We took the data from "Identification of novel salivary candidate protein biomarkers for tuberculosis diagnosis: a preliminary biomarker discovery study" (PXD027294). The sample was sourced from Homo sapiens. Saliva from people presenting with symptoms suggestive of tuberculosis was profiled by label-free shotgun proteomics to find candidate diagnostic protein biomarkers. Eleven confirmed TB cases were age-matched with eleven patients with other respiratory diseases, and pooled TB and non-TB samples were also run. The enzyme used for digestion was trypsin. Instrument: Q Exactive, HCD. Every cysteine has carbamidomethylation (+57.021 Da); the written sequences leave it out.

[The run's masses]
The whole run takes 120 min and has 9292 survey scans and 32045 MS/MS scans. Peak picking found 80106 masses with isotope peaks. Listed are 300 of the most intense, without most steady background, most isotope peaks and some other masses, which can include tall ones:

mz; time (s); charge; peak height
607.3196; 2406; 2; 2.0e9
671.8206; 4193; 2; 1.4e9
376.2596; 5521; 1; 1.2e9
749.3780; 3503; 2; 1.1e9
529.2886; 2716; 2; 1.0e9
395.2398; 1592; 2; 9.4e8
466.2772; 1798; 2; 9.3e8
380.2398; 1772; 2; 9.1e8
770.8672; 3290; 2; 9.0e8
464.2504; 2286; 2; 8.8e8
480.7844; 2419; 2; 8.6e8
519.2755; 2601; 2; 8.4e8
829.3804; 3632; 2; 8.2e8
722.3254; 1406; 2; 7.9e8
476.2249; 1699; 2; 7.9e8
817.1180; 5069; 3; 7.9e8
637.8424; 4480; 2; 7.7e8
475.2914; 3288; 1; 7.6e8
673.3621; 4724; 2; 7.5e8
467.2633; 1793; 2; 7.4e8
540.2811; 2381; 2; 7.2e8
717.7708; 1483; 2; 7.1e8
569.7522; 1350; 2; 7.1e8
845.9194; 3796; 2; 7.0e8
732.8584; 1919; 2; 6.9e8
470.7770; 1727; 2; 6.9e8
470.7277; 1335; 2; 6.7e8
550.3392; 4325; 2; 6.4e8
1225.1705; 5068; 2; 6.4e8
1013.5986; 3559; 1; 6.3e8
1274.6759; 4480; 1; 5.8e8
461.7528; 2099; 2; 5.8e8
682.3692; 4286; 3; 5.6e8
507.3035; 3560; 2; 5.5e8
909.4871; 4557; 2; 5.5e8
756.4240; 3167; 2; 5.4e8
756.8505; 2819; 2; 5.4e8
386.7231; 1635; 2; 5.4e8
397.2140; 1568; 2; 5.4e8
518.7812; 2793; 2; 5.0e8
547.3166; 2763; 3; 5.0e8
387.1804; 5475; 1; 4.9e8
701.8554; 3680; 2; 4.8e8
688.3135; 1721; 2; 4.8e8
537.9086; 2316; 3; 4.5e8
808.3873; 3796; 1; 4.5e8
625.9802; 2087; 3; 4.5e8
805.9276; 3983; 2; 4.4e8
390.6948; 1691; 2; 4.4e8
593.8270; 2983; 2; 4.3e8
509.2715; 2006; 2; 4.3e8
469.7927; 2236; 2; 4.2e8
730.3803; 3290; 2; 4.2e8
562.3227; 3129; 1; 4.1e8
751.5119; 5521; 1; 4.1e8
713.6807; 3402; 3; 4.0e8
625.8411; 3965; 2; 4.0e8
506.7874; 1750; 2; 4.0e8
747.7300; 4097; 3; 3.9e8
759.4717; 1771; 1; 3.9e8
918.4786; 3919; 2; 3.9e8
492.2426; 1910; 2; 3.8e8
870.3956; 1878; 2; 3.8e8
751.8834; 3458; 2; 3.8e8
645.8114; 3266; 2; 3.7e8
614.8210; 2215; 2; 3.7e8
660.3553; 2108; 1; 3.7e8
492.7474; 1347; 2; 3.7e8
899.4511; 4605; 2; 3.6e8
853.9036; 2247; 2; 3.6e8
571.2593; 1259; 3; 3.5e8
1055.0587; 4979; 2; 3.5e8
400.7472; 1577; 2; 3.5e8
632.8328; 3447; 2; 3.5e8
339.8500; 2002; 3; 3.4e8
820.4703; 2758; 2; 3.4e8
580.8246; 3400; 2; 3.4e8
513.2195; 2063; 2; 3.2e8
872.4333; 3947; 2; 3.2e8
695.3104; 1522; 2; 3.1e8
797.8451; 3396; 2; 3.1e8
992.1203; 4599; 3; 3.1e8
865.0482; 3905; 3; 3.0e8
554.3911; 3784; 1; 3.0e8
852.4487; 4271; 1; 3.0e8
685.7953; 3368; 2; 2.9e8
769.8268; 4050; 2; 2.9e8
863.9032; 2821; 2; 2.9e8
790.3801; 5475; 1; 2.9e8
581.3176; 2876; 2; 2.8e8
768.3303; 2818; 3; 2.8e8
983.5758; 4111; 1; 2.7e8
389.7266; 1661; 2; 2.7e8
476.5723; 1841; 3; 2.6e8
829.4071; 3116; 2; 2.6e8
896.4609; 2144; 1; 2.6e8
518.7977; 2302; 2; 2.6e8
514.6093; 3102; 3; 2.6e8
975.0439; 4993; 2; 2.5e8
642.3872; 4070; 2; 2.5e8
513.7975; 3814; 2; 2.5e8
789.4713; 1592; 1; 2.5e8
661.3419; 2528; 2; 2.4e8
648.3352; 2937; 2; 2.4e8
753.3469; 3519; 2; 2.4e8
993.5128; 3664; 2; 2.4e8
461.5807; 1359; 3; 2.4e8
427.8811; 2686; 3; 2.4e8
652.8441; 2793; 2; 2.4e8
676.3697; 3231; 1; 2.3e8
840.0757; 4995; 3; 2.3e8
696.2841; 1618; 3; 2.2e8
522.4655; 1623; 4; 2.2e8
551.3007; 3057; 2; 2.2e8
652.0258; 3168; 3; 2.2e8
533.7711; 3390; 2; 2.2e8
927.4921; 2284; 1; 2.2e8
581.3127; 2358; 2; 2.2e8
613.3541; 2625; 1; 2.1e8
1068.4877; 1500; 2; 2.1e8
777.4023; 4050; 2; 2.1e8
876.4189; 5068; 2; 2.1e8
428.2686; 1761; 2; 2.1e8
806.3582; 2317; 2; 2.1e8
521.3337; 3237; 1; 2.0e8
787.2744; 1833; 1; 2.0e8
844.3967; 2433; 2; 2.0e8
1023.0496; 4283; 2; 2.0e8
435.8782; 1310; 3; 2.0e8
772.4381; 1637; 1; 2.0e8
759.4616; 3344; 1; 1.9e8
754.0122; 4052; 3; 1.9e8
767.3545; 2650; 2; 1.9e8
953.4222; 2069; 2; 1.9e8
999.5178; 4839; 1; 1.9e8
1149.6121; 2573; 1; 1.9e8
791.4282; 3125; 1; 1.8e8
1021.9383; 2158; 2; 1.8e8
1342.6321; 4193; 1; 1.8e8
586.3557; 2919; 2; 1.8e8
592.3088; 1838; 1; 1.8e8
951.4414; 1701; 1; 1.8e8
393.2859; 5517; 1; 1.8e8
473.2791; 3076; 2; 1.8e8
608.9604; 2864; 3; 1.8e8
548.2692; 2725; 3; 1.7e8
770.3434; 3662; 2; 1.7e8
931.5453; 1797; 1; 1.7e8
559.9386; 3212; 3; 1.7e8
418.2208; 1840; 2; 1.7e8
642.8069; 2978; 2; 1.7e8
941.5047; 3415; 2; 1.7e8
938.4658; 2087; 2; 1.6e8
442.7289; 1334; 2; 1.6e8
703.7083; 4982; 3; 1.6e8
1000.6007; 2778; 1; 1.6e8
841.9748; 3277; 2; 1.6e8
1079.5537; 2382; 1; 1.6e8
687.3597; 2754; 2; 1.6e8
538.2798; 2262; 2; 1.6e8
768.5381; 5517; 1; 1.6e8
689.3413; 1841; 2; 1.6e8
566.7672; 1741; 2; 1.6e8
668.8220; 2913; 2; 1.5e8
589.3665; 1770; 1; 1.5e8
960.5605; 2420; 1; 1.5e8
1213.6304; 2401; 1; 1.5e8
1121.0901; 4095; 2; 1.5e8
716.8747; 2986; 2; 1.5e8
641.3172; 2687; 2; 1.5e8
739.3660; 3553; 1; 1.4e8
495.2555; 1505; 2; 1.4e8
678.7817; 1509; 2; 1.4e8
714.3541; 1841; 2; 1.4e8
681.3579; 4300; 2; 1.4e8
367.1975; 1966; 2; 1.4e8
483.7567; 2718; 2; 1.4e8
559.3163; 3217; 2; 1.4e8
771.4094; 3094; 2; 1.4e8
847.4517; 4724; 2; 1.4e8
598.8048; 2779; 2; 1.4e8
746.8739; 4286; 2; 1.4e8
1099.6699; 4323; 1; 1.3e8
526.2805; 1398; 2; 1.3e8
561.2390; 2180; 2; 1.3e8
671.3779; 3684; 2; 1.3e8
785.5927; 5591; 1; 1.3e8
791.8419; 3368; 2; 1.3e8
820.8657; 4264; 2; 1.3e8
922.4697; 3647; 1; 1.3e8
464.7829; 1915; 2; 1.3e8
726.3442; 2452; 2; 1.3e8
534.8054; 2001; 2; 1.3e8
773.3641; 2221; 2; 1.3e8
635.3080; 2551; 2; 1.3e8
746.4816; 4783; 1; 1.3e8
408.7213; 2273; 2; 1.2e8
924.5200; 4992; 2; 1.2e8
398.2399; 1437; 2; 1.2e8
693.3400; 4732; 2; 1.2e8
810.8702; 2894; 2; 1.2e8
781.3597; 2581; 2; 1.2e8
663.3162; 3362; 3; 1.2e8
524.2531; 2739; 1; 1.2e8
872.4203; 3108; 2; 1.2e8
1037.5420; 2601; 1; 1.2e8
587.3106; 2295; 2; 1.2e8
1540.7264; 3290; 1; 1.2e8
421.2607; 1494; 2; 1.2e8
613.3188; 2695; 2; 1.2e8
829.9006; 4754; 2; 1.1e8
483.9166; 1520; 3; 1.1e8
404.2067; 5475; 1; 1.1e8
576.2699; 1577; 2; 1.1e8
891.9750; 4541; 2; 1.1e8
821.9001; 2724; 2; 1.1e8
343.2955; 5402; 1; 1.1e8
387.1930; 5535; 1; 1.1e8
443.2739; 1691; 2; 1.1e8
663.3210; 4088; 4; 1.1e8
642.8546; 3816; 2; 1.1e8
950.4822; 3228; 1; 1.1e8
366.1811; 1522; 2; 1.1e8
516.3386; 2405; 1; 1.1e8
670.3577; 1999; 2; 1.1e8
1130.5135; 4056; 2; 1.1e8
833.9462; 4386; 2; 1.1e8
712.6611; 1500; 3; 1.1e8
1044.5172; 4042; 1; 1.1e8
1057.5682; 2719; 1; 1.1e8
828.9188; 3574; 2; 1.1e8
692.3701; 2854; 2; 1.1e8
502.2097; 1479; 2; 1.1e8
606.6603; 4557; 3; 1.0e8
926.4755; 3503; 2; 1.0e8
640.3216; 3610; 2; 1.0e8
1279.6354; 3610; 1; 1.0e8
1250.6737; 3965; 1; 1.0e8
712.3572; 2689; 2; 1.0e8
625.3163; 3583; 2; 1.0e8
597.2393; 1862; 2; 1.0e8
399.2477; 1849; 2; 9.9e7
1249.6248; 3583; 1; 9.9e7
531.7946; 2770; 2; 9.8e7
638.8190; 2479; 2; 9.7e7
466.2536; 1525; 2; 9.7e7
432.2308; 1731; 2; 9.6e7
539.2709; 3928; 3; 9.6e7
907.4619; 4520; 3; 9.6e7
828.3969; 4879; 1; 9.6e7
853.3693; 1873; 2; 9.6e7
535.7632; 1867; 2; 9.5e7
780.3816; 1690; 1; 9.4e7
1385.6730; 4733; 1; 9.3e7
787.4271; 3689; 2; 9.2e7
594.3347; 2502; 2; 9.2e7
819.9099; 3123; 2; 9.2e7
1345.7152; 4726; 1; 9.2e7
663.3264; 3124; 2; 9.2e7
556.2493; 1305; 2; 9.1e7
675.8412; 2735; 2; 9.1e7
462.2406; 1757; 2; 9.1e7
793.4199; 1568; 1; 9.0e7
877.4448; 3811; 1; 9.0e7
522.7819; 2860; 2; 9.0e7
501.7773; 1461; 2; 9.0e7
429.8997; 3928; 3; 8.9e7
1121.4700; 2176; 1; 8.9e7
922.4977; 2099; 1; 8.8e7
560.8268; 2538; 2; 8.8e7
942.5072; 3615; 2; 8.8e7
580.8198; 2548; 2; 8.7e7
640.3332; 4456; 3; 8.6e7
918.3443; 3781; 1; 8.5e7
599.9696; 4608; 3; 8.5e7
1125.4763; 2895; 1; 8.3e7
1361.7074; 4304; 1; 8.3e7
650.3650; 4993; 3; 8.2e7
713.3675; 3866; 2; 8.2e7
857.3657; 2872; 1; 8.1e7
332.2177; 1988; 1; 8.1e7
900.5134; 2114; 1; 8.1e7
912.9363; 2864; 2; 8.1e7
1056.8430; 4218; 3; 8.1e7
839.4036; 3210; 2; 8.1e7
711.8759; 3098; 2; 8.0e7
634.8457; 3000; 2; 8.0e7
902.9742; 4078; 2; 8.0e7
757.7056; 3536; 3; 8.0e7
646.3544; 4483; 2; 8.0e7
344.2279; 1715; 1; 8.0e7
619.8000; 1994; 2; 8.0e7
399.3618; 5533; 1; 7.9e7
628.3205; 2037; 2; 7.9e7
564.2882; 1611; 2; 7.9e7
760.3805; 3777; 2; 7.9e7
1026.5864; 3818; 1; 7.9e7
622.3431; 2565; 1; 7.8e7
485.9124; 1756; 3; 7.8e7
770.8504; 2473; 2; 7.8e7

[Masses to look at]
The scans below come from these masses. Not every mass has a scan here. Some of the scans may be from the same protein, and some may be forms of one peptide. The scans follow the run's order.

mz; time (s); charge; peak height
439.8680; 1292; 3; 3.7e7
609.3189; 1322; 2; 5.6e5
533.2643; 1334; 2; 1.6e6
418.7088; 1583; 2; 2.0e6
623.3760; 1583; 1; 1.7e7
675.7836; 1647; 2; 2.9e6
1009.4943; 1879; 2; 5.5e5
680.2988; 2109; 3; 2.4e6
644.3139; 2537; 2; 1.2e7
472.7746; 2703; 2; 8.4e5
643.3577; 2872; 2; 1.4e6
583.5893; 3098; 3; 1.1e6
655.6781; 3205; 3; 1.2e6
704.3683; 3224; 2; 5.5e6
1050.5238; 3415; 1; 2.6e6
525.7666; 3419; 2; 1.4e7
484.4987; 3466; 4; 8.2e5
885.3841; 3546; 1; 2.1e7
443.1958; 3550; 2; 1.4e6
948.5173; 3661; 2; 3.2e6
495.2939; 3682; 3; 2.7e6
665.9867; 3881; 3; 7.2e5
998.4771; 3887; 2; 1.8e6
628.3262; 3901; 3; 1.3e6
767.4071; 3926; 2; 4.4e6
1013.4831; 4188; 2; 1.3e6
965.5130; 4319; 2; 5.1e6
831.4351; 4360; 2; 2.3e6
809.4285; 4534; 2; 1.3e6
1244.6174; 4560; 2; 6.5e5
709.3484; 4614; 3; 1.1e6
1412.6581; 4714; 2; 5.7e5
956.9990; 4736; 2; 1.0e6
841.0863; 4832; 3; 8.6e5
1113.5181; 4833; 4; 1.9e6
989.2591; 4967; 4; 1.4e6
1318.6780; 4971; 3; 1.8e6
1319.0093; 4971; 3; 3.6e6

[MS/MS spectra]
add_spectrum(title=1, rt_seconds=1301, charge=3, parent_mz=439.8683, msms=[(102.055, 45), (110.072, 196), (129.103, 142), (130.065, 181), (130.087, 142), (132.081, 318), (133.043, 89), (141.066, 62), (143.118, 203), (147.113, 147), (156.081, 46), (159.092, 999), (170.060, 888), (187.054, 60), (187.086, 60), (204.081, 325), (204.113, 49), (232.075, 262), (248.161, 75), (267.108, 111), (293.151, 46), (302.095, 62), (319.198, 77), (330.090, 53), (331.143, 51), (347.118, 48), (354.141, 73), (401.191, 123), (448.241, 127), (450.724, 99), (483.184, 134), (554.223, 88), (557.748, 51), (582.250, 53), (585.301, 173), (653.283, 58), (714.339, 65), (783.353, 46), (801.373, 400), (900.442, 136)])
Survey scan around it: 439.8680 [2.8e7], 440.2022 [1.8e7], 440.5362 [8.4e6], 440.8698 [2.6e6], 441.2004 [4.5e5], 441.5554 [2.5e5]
Fragment ions:
  147.11 y1 +K
  248.16 y2 +T
  319.20 y3 +A
  448.24 y4 +E
  585.30 y5 +H
  293.15 y5++
  714.34 y6 +E
  801.37 y7 +S
  401.19 y7++
  900.44 y8 +V
  450.72 y8++
  347.12 b2 +WC
  129.10 y1-H2O
  130.09 y1-NH3
  557.75 y10-NH3++
  204.08 int(CA-CO)
  232.08 int(CA)
  267.11 int(EH)
  331.14 int(CAV)
  354.14 int(SEH)
  483.18 int(SEHE)
  102.06 E immonium
  110.07 H immonium
  133.04 C(cam) immonium
  159.09 W immonium
Proposed peptides: {"WCAVSEHEATK": "near certain"}
Source protein: Serotransferrin (TF, P02787)

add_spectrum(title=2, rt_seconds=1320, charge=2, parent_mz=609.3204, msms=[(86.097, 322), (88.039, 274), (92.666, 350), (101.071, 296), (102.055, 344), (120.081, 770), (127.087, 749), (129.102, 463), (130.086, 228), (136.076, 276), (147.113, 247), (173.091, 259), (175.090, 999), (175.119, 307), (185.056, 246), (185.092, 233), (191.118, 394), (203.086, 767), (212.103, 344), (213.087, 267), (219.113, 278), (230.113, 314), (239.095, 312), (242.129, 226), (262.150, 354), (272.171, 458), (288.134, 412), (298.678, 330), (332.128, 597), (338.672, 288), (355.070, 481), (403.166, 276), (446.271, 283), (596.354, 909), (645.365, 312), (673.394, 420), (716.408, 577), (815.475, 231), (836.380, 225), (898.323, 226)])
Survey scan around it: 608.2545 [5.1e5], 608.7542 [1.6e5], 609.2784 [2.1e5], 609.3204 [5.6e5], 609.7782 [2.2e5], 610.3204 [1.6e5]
Fragment ions:
  147.11 y1 +K
  446.27 y4 +GK[Carbamyl]A
  645.37 y6 +AQ
  716.41 y7 +A
  815.48 y8 +V
  203.09 b2 +AM
  332.13 b3 +E
  403.17 b4 +A
  129.10 y1-H2O
  130.09 y1-NH3
  175.09 a2
  101.07 Q immonium
  102.06 E immonium
Proposed peptides: {"AMEAVAAQGK[Carbamyl]AK": "very likely"}
Source protein: Phosphoglycerate mutase 1 (PGAM1, P18669) (or a close relative)

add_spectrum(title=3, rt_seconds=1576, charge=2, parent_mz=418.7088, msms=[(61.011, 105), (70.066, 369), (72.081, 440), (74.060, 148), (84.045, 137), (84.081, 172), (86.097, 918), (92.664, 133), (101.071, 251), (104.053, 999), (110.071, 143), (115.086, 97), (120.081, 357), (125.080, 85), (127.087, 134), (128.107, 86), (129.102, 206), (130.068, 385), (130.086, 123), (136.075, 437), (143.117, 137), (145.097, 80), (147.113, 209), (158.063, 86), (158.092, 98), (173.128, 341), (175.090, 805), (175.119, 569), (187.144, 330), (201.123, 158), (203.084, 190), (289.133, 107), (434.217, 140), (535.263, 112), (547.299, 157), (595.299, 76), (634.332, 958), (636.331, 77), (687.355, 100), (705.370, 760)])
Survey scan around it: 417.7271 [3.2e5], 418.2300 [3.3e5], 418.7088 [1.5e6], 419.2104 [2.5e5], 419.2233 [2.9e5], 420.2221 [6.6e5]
Fragment ions:
  175.12 y1 +R
  434.22 y3 +QM
  547.30 y4 +L
  634.33 y5 +S
  705.37 y6 +A
  203.08 b2 +MA
  158.09 y1-NH3
  289.13 y2-NH3
  687.36 y6-H2O
  175.09 a2
  173.13 int(SL-CO)
  201.12 int(SL)
  84.05 Q-NH3 immonium
  86.10 L/I immonium
  101.07 Q immonium
  104.05 M immonium
Proposed peptides: {"MASLQMR": "near certain"}
Source protein: Myeloblastin (PRTN3, P24158)

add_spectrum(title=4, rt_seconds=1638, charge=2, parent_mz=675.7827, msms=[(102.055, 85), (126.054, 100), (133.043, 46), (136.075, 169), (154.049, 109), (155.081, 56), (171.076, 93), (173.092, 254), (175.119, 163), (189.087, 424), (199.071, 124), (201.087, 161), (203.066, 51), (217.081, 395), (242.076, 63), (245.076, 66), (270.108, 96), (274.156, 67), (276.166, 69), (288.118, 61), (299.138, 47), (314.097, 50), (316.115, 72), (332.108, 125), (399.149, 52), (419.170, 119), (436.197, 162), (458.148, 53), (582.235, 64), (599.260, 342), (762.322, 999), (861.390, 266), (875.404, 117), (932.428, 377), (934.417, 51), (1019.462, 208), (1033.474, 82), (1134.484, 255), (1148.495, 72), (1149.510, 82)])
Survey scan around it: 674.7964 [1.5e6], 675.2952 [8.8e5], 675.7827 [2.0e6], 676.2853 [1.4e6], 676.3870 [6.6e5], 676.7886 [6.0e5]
Fragment ions:
  175.12 y1 +R
  276.17 y2 +T
  436.20 y3 +C
  599.26 y4 +Y
  762.32 y5 +Y
  201.09 b2 +AE
  316.12 b3 +D
  419.17 y3-NH3
  582.24 y4-NH3
  399.15 b4-H2O
  173.09 a2
  288.12 a3
  189.09 int(DT-CO)
  199.07 int(DT-H2O)
  217.08 int(DT)
  245.08 int(ED)
  102.06 E immonium
  133.04 C(cam) immonium
  136.08 Y immonium
Proposed peptides: {"AEDTATYYCTR": "near certain"}

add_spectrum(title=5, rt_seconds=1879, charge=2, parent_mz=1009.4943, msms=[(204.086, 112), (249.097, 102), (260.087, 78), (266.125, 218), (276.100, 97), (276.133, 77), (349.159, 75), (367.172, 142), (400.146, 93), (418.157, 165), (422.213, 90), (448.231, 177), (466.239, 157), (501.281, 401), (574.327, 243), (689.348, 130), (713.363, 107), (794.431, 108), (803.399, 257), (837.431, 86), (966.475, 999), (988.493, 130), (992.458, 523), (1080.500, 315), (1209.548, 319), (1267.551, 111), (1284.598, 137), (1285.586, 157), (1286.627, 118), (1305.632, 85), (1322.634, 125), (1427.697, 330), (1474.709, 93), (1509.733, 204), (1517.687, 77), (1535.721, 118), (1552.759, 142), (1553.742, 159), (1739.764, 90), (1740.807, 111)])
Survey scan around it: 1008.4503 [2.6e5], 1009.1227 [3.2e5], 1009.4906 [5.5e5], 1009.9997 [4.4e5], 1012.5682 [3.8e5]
Fragment ions:
  501.28 y4
  713.36 y6 +PD
  1552.76 y14
  266.13 b2 +HQ
  367.17 b3 +T
  466.24 b4 +V
  1305.63 b12
  1517.69 b14 +PD
  1535.72 y14-NH3
  249.10 b2-NH3
  349.16 b3-H2O
  448.23 b4-H2O
Proposed peptides: {"HQTVPQNTGGK[Carbamyl]NPDPWAK": "toss-up"}
Source protein: Serotransferrin (TF, P02787), if the peptide is right

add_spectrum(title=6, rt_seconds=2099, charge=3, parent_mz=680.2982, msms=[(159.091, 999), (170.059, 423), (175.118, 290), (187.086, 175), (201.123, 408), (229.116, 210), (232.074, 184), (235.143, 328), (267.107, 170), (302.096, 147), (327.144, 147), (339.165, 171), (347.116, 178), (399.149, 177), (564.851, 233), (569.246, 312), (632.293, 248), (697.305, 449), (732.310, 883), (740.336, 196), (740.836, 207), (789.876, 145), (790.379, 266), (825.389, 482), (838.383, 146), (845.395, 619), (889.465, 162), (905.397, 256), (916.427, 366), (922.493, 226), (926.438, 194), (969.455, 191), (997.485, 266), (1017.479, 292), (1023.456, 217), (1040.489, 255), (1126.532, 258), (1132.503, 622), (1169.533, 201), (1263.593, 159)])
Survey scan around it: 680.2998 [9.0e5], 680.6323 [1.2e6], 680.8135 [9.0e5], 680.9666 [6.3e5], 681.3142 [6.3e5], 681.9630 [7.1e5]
Fragment ions: none made
Proposed peptides: unidentified

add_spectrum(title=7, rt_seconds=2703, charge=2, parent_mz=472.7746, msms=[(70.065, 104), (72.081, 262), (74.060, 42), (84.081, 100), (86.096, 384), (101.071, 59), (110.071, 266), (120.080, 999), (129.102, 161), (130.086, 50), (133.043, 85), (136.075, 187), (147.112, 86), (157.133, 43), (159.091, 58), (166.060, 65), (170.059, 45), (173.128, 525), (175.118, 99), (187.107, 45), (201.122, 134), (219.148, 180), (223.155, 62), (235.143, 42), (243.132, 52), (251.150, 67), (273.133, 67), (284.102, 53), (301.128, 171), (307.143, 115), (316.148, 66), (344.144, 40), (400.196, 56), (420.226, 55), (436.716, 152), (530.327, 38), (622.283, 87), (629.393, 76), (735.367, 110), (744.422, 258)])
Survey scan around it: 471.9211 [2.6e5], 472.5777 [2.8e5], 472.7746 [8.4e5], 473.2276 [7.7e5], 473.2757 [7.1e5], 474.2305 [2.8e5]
Fragment ions:
  175.12 y1 +R
  530.33 y4 +EIL
  629.39 y5 +V
  744.42 y6 +D
  201.12 b2 +TV
  316.15 b3 +D
  74.06 a1
  173.13 a2
  344.14 int(DVE)
  72.08 V immonium
  86.10 L/I immonium
Proposed peptides: {"TVDVEILR": "very likely"}
Source protein: Desmocollin-2 (DSC2, Q02487)

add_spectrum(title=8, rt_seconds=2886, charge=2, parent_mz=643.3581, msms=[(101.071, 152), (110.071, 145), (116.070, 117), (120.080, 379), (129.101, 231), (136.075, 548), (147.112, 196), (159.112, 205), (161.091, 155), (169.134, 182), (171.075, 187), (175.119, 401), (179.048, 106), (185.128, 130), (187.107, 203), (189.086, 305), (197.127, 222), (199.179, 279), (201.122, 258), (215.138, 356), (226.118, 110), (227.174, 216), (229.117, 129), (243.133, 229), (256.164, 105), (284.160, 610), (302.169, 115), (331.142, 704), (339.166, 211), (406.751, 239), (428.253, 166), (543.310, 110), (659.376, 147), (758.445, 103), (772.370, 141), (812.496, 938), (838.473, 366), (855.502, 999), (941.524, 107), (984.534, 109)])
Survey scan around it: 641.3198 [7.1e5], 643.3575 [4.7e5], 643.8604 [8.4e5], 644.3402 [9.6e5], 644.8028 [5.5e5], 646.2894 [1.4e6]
Fragment ions:
  175.12 y1 +R
  659.38 y5
  758.45 y6 +V
  855.50 y7 +P
  428.25 y7++
  984.53 y8 +E
  189.09 b2 +ST
  302.17 b3 +L
  838.47 y7-NH3
  171.08 b2-H2O
  284.16 b3-H2O
  161.09 a2
Proposed peptides: {"STLEPVEK[Carbamyl]ALR": "very likely"}
Source protein: Heat shock 70 kDa protein 1A (HSPA1A, P0DMV8) (or a close relative)

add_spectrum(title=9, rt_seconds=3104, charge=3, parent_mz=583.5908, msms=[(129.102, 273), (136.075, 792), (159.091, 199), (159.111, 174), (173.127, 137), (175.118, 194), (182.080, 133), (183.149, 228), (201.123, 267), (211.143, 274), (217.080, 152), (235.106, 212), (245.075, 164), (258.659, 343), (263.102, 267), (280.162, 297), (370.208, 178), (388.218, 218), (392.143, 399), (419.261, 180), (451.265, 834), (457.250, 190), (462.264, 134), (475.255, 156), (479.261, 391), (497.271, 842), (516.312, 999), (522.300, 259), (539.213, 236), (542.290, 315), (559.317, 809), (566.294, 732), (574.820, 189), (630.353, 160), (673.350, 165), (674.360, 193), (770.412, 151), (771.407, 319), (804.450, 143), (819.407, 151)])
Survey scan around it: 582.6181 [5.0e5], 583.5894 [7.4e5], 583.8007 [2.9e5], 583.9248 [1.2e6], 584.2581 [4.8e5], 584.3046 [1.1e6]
Fragment ions:
  462.26 y4
  559.32 y5 +P
  280.16 y5++
  630.35 y6 +A
  263.10 b2 +FD
  392.14 b3 +E
  539.21 b4 +F
  129.10 y1-H2O
  388.22 y3-NH3
  542.29 y5-NH3
  235.11 a2
Proposed peptides: {"FDEFFSEGCAPGSK[Carbamyl]K": "long shot"}
Source protein: Serotransferrin (TF, P02787), if the peptide is right

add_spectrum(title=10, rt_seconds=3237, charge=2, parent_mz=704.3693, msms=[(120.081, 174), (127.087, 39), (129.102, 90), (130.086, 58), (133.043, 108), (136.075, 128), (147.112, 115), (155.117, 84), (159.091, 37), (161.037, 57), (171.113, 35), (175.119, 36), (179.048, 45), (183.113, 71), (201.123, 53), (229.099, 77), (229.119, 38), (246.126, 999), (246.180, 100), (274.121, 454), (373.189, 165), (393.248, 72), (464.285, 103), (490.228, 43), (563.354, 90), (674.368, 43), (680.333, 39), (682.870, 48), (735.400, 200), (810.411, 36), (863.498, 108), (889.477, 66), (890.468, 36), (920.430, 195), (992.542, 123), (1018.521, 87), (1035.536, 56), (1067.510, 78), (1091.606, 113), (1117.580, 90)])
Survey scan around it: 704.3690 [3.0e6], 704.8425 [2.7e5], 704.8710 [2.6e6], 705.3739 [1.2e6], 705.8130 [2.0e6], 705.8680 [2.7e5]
Fragment ions:
  147.11 y1 +K
  246.18 y2 +V
  393.25 y3 +F
  464.29 y4 +A
  563.35 y5 +V
  735.40 y7 +GD
  1035.54 y9 +EK[Carbamyl]
  274.12 b2 +CL
  373.19 b3 +V
  129.10 y1-H2O
  130.09 y1-NH3
  889.48 y8-NH3
  1018.52 y9-NH3
  1117.58 y10-NH3
  133.04 a1
  246.13 a2
  171.11 int(VA)
  201.12 int(VE-CO)
  229.12 int(VE)
  120.08 F immonium
Proposed peptides: {"CLVEK[Carbamyl]GDVAFVK": "very likely"}
Source protein: Serotransferrin (TF, P02787)

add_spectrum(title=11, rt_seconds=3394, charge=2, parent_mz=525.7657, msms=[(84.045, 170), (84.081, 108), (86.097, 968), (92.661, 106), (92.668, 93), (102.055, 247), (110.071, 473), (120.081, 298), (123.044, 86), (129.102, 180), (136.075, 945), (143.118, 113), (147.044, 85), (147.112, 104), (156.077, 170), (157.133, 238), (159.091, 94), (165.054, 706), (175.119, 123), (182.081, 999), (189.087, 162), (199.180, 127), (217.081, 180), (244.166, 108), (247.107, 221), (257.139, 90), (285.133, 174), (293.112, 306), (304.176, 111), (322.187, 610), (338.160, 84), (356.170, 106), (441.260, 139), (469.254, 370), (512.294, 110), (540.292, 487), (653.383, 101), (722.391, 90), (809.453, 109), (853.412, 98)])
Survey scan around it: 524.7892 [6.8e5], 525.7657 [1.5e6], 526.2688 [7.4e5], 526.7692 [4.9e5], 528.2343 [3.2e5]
Fragment ions:
  182.08 y1 +Y
  322.19 b3 +ALH
  469.25 b4 +F
  540.29 b5 +A
  293.11 y2-H2O
  304.18 b3-H2O
  722.39 b7-H2O
  157.13 a2
  441.26 a4
  512.29 a5
  189.09 int(SE-CO)
  217.08 int(SE)
  257.14 int(HF-CO)
  285.13 int(HF)
  356.17 int(HFA)
  84.05 E-H2O immonium
  86.10 L/I immonium
  102.06 E immonium
  110.07 H immonium
  120.08 F immonium
  136.08 Y immonium
Proposed peptides: {"ALHFAISEY": "near certain"}
Source protein: Cystatin-S (CST4, P01036) (or a close relative)

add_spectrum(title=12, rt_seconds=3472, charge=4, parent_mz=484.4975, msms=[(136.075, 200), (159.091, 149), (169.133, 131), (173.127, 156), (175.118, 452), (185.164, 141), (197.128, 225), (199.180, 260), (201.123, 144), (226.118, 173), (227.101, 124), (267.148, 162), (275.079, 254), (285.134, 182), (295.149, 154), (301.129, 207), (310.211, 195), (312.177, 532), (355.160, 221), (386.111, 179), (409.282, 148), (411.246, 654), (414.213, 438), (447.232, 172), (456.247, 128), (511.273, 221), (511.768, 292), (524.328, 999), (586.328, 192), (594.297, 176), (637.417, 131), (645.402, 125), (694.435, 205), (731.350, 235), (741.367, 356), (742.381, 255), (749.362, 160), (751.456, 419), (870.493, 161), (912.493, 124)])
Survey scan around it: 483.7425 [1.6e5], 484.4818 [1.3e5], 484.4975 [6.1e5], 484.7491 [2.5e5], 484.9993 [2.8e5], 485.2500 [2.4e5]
Fragment ions:
  175.12 y1 +R
  312.18 y2 +H
  411.25 y3 +V
  524.33 y4 +L
  637.42 y5 +I
  694.44 y6 +G
  751.46 y7 +G
  456.25 y8++ +C
  414.21 b3 +LYH
  749.36 b6 +FST
  295.15 y2-NH3
  511.77 y9-NH3++
  731.35 b6-H2O
  275.08 int(CGG)
  285.13 int(HF)
  301.13 int(YH)
  136.08 Y immonium
Proposed peptides: {"LYHFSTFQCGGILVHR": "near certain"}
Source protein: Kallikrein-1 (KLK1, P06870)

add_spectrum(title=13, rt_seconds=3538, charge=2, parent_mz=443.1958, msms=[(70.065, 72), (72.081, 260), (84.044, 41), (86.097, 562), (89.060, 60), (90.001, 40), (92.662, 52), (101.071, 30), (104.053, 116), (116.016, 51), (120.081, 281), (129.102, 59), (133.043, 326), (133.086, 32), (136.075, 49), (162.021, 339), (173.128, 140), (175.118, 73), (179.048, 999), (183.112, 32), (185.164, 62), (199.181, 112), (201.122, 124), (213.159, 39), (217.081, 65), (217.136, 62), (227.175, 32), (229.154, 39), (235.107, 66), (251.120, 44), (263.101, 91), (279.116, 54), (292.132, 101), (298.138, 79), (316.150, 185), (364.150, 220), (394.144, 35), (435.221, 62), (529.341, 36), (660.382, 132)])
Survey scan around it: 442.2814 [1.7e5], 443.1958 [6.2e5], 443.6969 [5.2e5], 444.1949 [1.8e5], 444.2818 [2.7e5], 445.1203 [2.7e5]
Fragment ions:
  179.05 y1 +C
  292.13 y2 +L
  201.12 b2 +VT
  316.15 b3 +D
  183.11 b2-H2O
  298.14 b3-H2O
  173.13 a2
  217.08 int(TD)
  235.11 int(DF-CO)
  251.12 int(FM-CO)
  263.10 int(DF)
  279.12 int(FM)
  364.15 int(TDF)
  394.14 int(DFM)
  72.08 V immonium
  86.10 L/I immonium
  104.05 M immonium
  120.08 F immonium
  133.04 C(cam) immonium
Proposed peptides: {"VTDFMLC": "very likely"}
Source protein: Kallikrein-1 (KLK1, P06870)

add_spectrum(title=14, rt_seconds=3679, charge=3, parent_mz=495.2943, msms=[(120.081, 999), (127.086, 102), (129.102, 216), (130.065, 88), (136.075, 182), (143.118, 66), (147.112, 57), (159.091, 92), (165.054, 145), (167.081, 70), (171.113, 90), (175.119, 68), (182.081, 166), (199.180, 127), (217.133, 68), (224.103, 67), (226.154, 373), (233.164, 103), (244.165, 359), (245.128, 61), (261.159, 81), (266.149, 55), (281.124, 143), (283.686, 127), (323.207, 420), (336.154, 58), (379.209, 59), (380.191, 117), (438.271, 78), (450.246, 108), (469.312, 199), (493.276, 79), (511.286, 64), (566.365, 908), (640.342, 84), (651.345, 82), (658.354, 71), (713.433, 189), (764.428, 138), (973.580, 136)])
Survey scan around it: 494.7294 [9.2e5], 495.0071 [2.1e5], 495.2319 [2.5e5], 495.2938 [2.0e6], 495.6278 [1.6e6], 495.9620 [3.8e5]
Fragment ions: none made
Proposed peptides: unidentified

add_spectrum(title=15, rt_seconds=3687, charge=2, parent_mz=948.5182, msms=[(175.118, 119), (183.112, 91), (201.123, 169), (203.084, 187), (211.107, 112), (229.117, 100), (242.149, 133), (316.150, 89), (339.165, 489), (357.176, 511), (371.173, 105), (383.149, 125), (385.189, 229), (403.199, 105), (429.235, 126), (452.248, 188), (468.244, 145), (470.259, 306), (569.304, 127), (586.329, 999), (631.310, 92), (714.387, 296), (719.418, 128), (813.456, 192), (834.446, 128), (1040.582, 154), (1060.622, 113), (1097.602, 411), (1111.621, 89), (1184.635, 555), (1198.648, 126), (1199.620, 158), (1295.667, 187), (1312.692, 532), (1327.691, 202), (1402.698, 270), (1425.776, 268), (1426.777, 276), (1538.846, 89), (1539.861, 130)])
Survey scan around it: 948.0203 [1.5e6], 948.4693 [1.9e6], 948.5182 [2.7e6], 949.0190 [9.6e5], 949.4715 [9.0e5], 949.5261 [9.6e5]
Fragment ions:
  586.33 y6
  714.39 y7 +Q
  813.46 y8 +V
  1040.58 y11 +GGL
  1097.60 y12 +G
  1184.64 y13 +S
  1426.78 y15 +LE
  1539.86 y16 +L
  229.12 b2 +EV
  569.30 y6-NH3
  1295.67 y14-H2O
  211.11 b2-H2O
  201.12 a2
Proposed peptides: {"EVKLLESGGGLVQPGGS[Formyl]LK": "very likely"}

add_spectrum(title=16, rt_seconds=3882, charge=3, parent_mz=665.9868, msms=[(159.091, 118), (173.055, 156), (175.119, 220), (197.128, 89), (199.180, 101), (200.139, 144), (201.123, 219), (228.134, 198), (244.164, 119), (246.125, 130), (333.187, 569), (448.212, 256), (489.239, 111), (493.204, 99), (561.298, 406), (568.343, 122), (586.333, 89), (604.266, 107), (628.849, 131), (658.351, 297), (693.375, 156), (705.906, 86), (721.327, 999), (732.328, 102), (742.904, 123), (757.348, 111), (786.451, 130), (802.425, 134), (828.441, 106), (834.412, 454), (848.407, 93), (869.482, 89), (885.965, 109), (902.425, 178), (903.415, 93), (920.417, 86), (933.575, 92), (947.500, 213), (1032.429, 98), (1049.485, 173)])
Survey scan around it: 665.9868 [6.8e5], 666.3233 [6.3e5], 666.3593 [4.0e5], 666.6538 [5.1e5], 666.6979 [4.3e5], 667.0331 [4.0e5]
Fragment ions:
  175.12 y1 +R
  333.19 y3 +GT
  448.21 y4 +D
  561.30 y5 +L
  721.33 y6 +C
  834.41 y7 +L
  947.50 y8 +L
  228.13 b2 +NL
  757.35 b6
  920.42 b7 +Y
  1032.43 b8-NH3
  902.43 b15-H2O++
  200.14 a2
  173.06 int(DG)
Proposed peptides: {"NLNEK[Carbamyl]DYELLCLDGTR": "very likely"}
Source protein: Serotransferrin (TF, P02787)

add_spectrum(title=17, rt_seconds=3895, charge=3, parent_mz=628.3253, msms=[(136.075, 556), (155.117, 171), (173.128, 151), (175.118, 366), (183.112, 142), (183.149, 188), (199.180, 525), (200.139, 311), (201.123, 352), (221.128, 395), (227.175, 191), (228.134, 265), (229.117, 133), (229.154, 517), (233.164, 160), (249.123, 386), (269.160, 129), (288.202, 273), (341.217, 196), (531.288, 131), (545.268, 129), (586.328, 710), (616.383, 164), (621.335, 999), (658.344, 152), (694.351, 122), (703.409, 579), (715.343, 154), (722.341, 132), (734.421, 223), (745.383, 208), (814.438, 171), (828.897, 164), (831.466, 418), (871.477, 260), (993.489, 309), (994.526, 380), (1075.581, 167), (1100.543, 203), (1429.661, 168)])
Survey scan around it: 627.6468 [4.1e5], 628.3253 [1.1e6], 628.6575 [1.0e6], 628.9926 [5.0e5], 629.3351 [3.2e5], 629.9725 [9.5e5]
Fragment ions:
  175.12 y1 +R
  621.34 y5
  734.42 y6 +L
  871.48 y7 +H
  1100.54 y9 +ND
  1429.66 y12 +DDV
  715.34 y12++
  828.90 y14++ +NI
  227.18 b2 +II
  341.22 b3 +N
  199.18 a2
Proposed peptides: {"IINIDDVNDHLPTFTR": "near certain"}
Source protein: Desmocollin-2 (DSC2, Q02487)

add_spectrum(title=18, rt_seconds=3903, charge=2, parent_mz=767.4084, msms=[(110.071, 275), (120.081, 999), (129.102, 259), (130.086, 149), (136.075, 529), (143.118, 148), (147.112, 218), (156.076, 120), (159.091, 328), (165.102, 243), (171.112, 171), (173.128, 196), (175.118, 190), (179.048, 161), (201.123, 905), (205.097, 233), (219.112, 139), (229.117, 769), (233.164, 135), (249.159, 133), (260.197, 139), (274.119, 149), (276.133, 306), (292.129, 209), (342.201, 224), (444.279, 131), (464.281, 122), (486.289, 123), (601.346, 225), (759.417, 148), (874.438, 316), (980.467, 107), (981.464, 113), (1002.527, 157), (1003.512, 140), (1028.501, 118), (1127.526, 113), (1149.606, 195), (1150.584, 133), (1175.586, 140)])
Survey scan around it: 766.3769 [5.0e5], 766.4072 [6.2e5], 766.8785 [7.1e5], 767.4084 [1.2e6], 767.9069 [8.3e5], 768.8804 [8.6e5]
Fragment ions:
  147.11 y1 +K
  260.20 y2 +L
  464.28 y4 +GF
  601.35 y5 +H
  759.42 y7 +SA
  874.44 y8 +D
  229.12 b2 +DL
  342.20 b3 +L
  1127.53 b10
  129.10 y1-H2O
  130.09 y1-NH3
  1028.50 y9-NH3
  1175.59 y10-NH3
  201.12 a2
  205.10 int(GF)
  110.07 H immonium
  120.08 F immonium
Proposed peptides: {"DLLFK[Carbamyl]DSAHGFLK": "likely"}
Source protein: Serotransferrin (TF, P02787), if the peptide is right

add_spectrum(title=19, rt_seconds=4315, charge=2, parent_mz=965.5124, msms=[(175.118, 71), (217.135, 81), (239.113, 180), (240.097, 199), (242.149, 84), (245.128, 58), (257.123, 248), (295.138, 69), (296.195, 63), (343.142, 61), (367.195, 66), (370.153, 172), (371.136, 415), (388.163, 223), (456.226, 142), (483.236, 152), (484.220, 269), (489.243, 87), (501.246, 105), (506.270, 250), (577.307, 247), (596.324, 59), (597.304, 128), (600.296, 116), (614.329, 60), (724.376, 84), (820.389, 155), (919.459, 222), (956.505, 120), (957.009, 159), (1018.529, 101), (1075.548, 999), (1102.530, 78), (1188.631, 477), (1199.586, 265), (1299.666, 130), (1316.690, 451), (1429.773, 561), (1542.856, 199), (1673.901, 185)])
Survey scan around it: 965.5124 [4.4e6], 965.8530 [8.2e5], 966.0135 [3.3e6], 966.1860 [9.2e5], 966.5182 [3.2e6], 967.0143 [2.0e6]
Fragment ions:
  175.12 y1 +R
  506.27 y4 +PFS
  577.31 y5 +A
  820.39 y7 +NE
  919.46 y8 +V
  1018.53 y9 +V
  1075.55 y10 +G
  1188.63 y11 +I
  1316.69 y12 +Q
  1429.77 y13 +L
  1542.86 y14 +I
  1673.90 y15 +M
  257.12 b2 +QQ
  388.16 b3 +M
  501.25 b4 +I
  614.33 b5 +L
  489.24 y4-NH3
  1299.67 y12-NH3
  239.11 b2-H2O
  240.10 b2-NH3
  370.15 b3-H2O
  371.14 b3-NH3
  483.24 b4-H2O
  484.22 b4-NH3
  596.32 b5-H2O
  597.30 b5-NH3
  724.38 b6-H2O
  956.51 precursor-H2O++
  217.14 int(MI-CO)
  242.15 int(LQ)
  245.13 int(MI)
  957.01 precursor-H2O++ M+1
Proposed peptides: {"QQMILQIGVVNEAPFSR": "near certain"}
Source protein: Desmocollin-2 (DSC2, Q02487)

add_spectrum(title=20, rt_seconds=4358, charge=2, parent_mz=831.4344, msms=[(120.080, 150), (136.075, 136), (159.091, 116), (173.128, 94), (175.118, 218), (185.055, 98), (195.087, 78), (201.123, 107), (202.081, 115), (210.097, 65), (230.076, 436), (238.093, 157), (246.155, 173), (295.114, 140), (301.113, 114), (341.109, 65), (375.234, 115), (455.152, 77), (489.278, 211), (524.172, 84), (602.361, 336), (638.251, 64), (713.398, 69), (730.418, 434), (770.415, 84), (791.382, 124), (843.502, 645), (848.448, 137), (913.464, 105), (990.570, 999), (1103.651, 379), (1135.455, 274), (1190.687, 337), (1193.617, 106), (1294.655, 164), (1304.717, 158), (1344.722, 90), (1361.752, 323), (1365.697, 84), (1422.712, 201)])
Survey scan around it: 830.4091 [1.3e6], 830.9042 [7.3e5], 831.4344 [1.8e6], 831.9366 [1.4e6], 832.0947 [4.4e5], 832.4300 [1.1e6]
Fragment ions:
  175.12 y1 +R
  1304.72 y11
  1361.75 y12 +G
  230.08 b2 +DN
  301.11 b3 +A
  1344.72 y12-NH3
  341.11 b4-NH3
  202.08 a2
  120.08 F immonium
Proposed peptides: {"DNAGFDATNILNKLR": "likely"}
Source protein: T-complex protein 1 subunit eta (CCT7, Q99832), if the peptide is right

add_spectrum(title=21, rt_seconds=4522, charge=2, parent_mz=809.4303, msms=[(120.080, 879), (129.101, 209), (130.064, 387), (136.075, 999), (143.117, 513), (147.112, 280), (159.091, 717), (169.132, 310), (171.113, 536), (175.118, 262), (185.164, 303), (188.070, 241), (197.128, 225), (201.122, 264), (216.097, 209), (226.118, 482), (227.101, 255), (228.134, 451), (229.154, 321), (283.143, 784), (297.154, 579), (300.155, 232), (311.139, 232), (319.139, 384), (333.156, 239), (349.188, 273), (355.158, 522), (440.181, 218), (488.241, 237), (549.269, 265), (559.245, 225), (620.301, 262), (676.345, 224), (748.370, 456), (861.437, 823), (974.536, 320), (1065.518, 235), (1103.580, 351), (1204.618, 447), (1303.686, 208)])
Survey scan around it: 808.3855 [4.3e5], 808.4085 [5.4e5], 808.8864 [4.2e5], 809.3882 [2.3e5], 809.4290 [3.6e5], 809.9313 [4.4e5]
Fragment ions:
  147.11 y1 +K
  349.19 y3 +AM
  549.27 y5 +AE
  620.30 y6 +A
  748.37 y7 +Q
  861.44 y8 +I
  974.54 y9 +L
  1103.58 y10 +E
  1204.62 y11 +T
  1303.69 y12 +V
  171.11 b2 +VA
  228.13 b3 +G
  129.10 y1-H2O
  297.15 b4-H2O
  143.12 a2
  216.10 int(AGS)
Proposed peptides: {"VAGSVTELIQAAEAMK": "near certain"}
Source protein: Talin-1 (TLN1, Q9Y490)

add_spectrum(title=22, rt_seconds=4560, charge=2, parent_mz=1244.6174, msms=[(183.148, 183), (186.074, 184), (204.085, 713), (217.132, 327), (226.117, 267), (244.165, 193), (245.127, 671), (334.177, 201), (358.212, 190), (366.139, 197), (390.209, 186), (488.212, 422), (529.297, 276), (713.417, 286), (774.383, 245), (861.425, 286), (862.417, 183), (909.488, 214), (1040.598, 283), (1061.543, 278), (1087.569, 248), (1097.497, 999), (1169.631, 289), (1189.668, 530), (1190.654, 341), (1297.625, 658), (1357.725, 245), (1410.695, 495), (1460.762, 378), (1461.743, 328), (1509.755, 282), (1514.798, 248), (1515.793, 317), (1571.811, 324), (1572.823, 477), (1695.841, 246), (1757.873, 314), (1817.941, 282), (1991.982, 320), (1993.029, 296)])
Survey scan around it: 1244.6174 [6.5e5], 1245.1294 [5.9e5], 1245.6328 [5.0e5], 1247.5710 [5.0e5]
Fragment ions:
  390.21 y3 +SQR
  1097.50 y9
  1297.63 y11 +TV
  1410.70 y12 +I
  1509.76 y13 +V
  1991.98 y18
  334.18 b3 +YLG
  488.21 y4-NH3
  1061.54 b10-NH3
Proposed peptides: {"YLGYPVTNAVITVPAYFNDSQR": "very likely"}
Source protein: Heat shock 70 kDa protein 1A (HSPA1A, P0DMV8)

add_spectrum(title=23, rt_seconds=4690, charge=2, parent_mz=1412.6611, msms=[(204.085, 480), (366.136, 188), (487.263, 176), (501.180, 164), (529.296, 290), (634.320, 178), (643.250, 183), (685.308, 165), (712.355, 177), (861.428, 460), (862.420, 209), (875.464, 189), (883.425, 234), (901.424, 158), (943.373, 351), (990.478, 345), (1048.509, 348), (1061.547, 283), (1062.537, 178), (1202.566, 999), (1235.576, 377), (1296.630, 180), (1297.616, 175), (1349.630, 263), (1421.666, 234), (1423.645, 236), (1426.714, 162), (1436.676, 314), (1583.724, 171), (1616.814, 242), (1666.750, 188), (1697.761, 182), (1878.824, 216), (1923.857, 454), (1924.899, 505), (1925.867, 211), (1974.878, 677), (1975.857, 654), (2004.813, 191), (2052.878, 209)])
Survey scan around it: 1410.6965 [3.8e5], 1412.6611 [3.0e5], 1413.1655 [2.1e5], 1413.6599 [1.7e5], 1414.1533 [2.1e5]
Fragment ions:
  634.32 y5
  875.46 y7 +LQ
  990.48 y8 +D
  1202.57 y10 +PD
  1349.63 y11 +F
  1436.68 y12 +S
  1583.72 y13 +F
  1697.76 y14 +N
  1923.86 y16 +PE
  2052.88 y17 +E
  901.42 b9
  883.43 b9-H2O
Proposed peptides: {"LASGWGSIEPENFSFPDDLQCVDLK": "very likely"}
Source protein: Kallikrein-1 (KLK1, P06870)

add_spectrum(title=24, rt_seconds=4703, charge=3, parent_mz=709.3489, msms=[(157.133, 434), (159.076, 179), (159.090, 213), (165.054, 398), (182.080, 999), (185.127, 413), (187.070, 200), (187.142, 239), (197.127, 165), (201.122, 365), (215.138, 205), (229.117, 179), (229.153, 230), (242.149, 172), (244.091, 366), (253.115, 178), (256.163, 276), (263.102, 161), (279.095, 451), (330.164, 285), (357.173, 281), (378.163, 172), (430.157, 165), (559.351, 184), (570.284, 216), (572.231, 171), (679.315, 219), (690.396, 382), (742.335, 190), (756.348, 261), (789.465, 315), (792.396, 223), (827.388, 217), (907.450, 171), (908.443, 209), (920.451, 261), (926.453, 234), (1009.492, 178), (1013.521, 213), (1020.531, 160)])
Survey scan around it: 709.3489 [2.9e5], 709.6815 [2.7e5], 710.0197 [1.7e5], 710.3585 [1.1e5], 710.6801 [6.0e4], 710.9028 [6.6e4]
Fragment ions:
  182.08 y1 +Y
  253.12 y2 +A
  185.13 b2 +AI
  256.16 b3 +A
  570.28 b6 +ANE
  756.35 b8 +AD
  827.39 b9 +A
  926.45 b10 +V
  908.44 b10-H2O
  1009.49 b11-H2O
  157.13 a2
  242.15 int(AGL)
  244.09 int(DAG)
  330.16 int(TLD)
  357.17 int(ADAV)
  378.16 int(VYD)
  430.16 int(NEAD)
Proposed peptides: {"AIAANEADAVTLDAGLVYDAY": "very likely"}
Source protein: Serotransferrin (TF, P02787)

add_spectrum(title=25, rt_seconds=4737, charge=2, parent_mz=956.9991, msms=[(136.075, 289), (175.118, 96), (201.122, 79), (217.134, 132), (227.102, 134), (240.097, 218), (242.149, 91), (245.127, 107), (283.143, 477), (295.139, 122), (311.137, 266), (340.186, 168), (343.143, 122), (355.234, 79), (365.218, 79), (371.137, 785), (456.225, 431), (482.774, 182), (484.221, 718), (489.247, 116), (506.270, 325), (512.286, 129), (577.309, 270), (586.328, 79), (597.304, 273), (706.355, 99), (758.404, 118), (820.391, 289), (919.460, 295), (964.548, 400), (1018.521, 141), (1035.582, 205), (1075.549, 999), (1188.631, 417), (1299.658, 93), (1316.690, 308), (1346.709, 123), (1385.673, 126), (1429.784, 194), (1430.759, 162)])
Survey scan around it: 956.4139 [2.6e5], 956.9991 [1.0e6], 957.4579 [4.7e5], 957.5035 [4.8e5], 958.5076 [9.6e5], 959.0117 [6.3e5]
Against scan 19, the neutral mass is about 17.03 Da lighter. Shared peaks include that scan's y5, y7, y8, y9, y10, y11, y12 and y13. Shifted by that mass: that scan's b2 to 240.10, b3 to 371.14, b4 to 484.22, b5 to 597.30.
Fragment ions:
  175.12 y1 +R
  506.27 y4 +PFS
  577.31 y5 +A
  706.36 y6 +E
  820.39 y7 +N
  919.46 y8 +V
  1018.52 y9 +V
  1075.55 y10 +G
  1188.63 y11 +I
  1316.69 y12 +Q
  1429.78 y13 +L
  240.10 b2 +[Gln->pyro-Glu]-QQ
  371.14 b3 +M
  484.22 b4 +I
  597.30 b5 +L
  489.25 y4-NH3
  1299.66 y12-NH3
  343.14 a3
  456.23 a4
  217.13 int(PF-CO)
  242.15 int(LQ)
  245.13 int(PF)
  355.23 int(ILQ)
Proposed peptides: {"[Gln->pyro-Glu]-QQMILQIGVVNEAPFSR": "near certain"}
Source protein: Desmocollin-2 (DSC2, Q02487)

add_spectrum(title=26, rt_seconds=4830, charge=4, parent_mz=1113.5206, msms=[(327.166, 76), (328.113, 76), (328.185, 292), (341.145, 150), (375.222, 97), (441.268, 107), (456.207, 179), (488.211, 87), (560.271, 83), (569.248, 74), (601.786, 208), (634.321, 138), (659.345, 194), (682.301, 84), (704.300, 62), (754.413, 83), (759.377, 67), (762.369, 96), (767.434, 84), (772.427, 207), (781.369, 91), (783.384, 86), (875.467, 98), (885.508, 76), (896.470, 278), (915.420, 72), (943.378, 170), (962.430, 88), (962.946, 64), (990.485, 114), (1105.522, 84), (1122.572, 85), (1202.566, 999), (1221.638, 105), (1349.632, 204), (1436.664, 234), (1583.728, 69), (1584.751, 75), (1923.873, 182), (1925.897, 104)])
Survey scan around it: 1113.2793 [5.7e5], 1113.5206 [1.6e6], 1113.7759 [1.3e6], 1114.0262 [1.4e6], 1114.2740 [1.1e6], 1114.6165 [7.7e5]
Against scan 23, the neutral mass is about 1626.75 Da heavier. Recurring here: scan 23's y5, y7, y8, y10, y11, y12, y13 and y16.
Fragment ions:
  375.22 y3 +DLK
  634.32 y5 +CV
  762.37 y6 +Q
  875.47 y7 +L
  990.49 y8 +D
  1105.52 y9 +D
  1202.57 y10 +P
  601.79 y10++
  1349.63 y11 +F
  1436.66 y12 +S
  1583.73 y13 +F
  1923.87 y16 +PEN
  962.43 y16++
  328.19 b3 +VVE
  441.27 b4 +L
  328.11 int(PDD)
  341.15 int(PEN)
  488.21 int(PENF)
Proposed peptides: {"VVELPTEEPEVGSTCLASGWGSIEPENFSFPDDLQCVDLK": "very likely"}
Source protein: Kallikrein-1 (KLK1, P06870)

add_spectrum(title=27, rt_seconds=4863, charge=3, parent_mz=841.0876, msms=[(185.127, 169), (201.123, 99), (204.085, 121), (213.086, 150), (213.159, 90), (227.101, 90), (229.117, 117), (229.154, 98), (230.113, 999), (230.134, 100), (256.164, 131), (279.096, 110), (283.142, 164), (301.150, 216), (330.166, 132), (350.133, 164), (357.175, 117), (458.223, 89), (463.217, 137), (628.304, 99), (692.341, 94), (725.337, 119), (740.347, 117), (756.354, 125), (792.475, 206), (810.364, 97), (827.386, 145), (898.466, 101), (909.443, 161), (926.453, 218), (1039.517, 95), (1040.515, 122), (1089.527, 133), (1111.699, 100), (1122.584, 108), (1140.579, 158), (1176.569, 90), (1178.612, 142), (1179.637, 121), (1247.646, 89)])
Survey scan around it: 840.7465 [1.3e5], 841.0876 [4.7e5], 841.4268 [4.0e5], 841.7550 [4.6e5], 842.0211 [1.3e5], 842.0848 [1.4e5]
Compared with scan 24, this peptide measures about 395.22 Da heavier. Shared peaks include scan 24's b2, b3, b8, b9 and b10.
Fragment ions:
  230.11 y2 +PN
  301.15 y3 +A
  185.13 b2 +AI
  256.16 b3 +A
  756.35 b8
  827.39 b9 +A
  926.45 b10 +V
  1140.58 b12 +TL
  213.09 y2-NH3
  810.36 b9-NH3
  1122.58 b12-H2O
  201.12 int(VT)
  213.16 int(LV)
  229.12 int(LD)
  279.10 int(YD)
  330.17 int(TLD)
  350.13 int(YDA)
  357.18 int(ADAV)
  463.22 int(DAYL)
Proposed peptides: {"AIAANEADAVTLDAGLVYDAYLAPN": "very likely"}
Source protein: Serotransferrin (TF, P02787)

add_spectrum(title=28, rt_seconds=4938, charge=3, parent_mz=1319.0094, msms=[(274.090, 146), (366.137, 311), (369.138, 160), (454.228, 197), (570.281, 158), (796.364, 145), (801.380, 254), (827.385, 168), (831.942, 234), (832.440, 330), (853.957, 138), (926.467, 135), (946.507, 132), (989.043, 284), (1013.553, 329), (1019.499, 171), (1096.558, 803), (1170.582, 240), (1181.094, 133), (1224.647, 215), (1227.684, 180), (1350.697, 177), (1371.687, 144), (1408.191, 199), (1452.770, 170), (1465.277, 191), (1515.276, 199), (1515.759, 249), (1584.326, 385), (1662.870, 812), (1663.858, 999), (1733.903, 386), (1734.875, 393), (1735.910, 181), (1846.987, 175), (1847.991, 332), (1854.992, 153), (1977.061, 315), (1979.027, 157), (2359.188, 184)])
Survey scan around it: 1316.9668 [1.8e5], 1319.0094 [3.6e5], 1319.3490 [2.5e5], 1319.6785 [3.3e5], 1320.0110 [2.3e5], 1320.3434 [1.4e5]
Fragment ions:
  454.23 y4
  801.38 y7 +AEF
  1096.56 y10 +PVV
  1224.65 y11 +K
  1452.77 y13 +N[Deamidated]L
  1663.86 y15 +PN
  832.44 y15++
  1734.88 y16 +A
  1847.99 y17 +L
  1350.70 y25++
  1408.19 y26++ +D
  1515.28 y28++ +TL
  570.28 b6
  827.39 b9 +ADA
  926.47 b10 +V
Proposed peptides: {"AIAANEADAVTLDAGLVYDAYLAPNN[Deamidated]LKPVVAEFYGSK": "toss-up", "AIAANEADAVTLDAGLVYDAYLAPN[Deamidated]NLKPVVAEFYGSK": "long shot", "AIAANEADAVTLDAGLVYDAYLAPNNLKPVVAEFYGSK as its M+1 isotope": "long shot"}
Source protein: Serotransferrin (TF, P02787), if the peptide is right

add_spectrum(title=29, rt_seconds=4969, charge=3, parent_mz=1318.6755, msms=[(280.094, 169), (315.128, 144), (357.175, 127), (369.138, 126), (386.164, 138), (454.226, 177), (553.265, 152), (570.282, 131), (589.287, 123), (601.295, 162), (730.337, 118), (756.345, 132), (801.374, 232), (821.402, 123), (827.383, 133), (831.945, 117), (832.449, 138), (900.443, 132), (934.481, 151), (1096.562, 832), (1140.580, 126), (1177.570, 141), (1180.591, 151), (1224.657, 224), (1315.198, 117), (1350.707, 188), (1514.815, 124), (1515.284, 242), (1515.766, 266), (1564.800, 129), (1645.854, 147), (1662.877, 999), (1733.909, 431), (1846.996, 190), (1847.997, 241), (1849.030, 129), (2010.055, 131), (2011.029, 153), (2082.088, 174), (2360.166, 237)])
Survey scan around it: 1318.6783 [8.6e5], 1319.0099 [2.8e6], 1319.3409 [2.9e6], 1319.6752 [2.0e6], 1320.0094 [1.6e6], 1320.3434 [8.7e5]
Against scan 27, the neutral mass is about 1432.76 Da heavier. Shared peaks include scan 27's b8, b9 and b12. Shifted by that mass: that scan's y2 to 1662.88 (y15 here), y3 to 1733.91 (y16 here).
Fragment ions:
  454.23 y4
  601.30 y5 +F
  730.34 y6 +E
  801.37 y7 +A
  900.44 y8 +V
  1096.56 y10 +PV
  1224.66 y11 +K
  1662.88 y15
  831.95 y15++
  1733.91 y16 +A
  1847.00 y17 +L
  2010.06 y18 +Y
  570.28 b6
  756.35 b8 +AD
  827.38 b9 +A
  1140.58 b12 +VTL
  1645.85 y15-NH3
  553.27 b6-NH3
  315.13 int(ANE)
  357.18 int(ADAV)
  386.16 int(AANE)
  832.45 y15++ M+1
  1848.00 y17 M+1
Proposed peptides: {"AIAANEADAVTLDAGLVYDAYLAPNNLKPVVAEFYGSK": "very likely"}
Source protein: Serotransferrin (TF, P02787)

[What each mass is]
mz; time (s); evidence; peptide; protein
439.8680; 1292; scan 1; WCAVSEHEATK; TF
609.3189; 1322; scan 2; AMEAVAAQGK[Carbamyl]AK; PGAM1 (or a close relative)
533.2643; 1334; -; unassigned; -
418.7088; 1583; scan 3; MASLQMR; PRTN3
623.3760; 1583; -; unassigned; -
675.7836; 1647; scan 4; AEDTATYYCTR; -
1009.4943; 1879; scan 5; HQTVPQNTGGK[Carbamyl]NPDPWAK (only a guess); TF, if the peptide is right
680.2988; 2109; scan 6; unassigned; -
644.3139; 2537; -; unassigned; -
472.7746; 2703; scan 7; TVDVEILR; DSC2
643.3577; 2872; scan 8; STLEPVEK[Carbamyl]ALR; HSPA1A (or a close relative)
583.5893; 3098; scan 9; FDEFFSEGCAPGSK[Carbamyl]K (only a guess); TF, if the peptide is right
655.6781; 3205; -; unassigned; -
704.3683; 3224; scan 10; CLVEK[Carbamyl]GDVAFVK; TF
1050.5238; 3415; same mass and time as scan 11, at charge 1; ALHFAISEY; CST4 (or a close relative)
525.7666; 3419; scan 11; ALHFAISEY; CST4 (or a close relative)
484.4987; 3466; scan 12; LYHFSTFQCGGILVHR; KLK1
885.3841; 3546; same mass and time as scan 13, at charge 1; VTDFMLC; KLK1
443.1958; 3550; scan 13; VTDFMLC; KLK1
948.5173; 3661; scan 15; EVKLLESGGGLVQPGGS[Formyl]LK; -
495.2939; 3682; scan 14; unassigned; -
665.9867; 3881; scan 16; NLNEK[Carbamyl]DYELLCLDGTR; TF
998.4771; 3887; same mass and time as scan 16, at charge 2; NLNEK[Carbamyl]DYELLCLDGTR; TF
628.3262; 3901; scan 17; IINIDDVNDHLPTFTR; DSC2
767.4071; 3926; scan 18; DLLFK[Carbamyl]DSAHGFLK (uncertain); TF, if the peptide is right
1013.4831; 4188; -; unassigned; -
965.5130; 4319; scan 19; QQMILQIGVVNEAPFSR; DSC2
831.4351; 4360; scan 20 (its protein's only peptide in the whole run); DNAGFDATNILNKLR (uncertain); CCT7, if the peptide is right (rests on one peptide)
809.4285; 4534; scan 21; VAGSVTELIQAAEAMK; TLN1
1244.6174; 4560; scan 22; YLGYPVTNAVITVPAYFNDSQR; HSPA1A
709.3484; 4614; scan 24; AIAANEADAVTLDAGLVYDAY; TF
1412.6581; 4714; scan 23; LASGWGSIEPENFSFPDDLQCVDLK; KLK1
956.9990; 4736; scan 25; [Gln->pyro-Glu]-QQMILQIGVVNEAPFSR; DSC2
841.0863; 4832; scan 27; AIAANEADAVTLDAGLVYDAYLAPN; TF
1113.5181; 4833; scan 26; VVELPTEEPEVGSTCLASGWGSIEPENFSFPDDLQCVDLK; KLK1
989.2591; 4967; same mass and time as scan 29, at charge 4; AIAANEADAVTLDAGLVYDAYLAPNNLKPVVAEFYGSK; TF
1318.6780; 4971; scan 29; AIAANEADAVTLDAGLVYDAYLAPNNLKPVVAEFYGSK; TF
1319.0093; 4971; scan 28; AIAANEADAVTLDAGLVYDAYLAPNN[Deamidated]LKPVVAEFYGSK (only a guess); TF, if the peptide is right

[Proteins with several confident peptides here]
- Scans 1, 10, 16, 24, 27 and 29: 6 peptides of Serotransferrin (TF, P02787). These scans cover residues 27-37, 70-107, 542-553 and 572-587 of its 698 residues. Scans 5, 9, 18 and 28 may belong here too.
- Scans 7, 17, 19 and 25: 3 peptides of Desmocollin-2 (DSC2, Q02487). These scans cover residues 342-357, 368-375 and 429-445 of its 901 residues.
- Scans 8 and 22: 2 peptides of Heat shock 70 kDa protein 1A (HSPA1A, P0DMV8). These scans cover residues 134-155 and 312-322 of its 641 residues. 1 of the peptides could also come from a close relative.
- Scans 12, 13, 23 and 26: 4 peptides of Kallikrein-1 (KLK1, P06870). These scans cover residues 42-57, 139-178 and 193-199 of its 262 residues.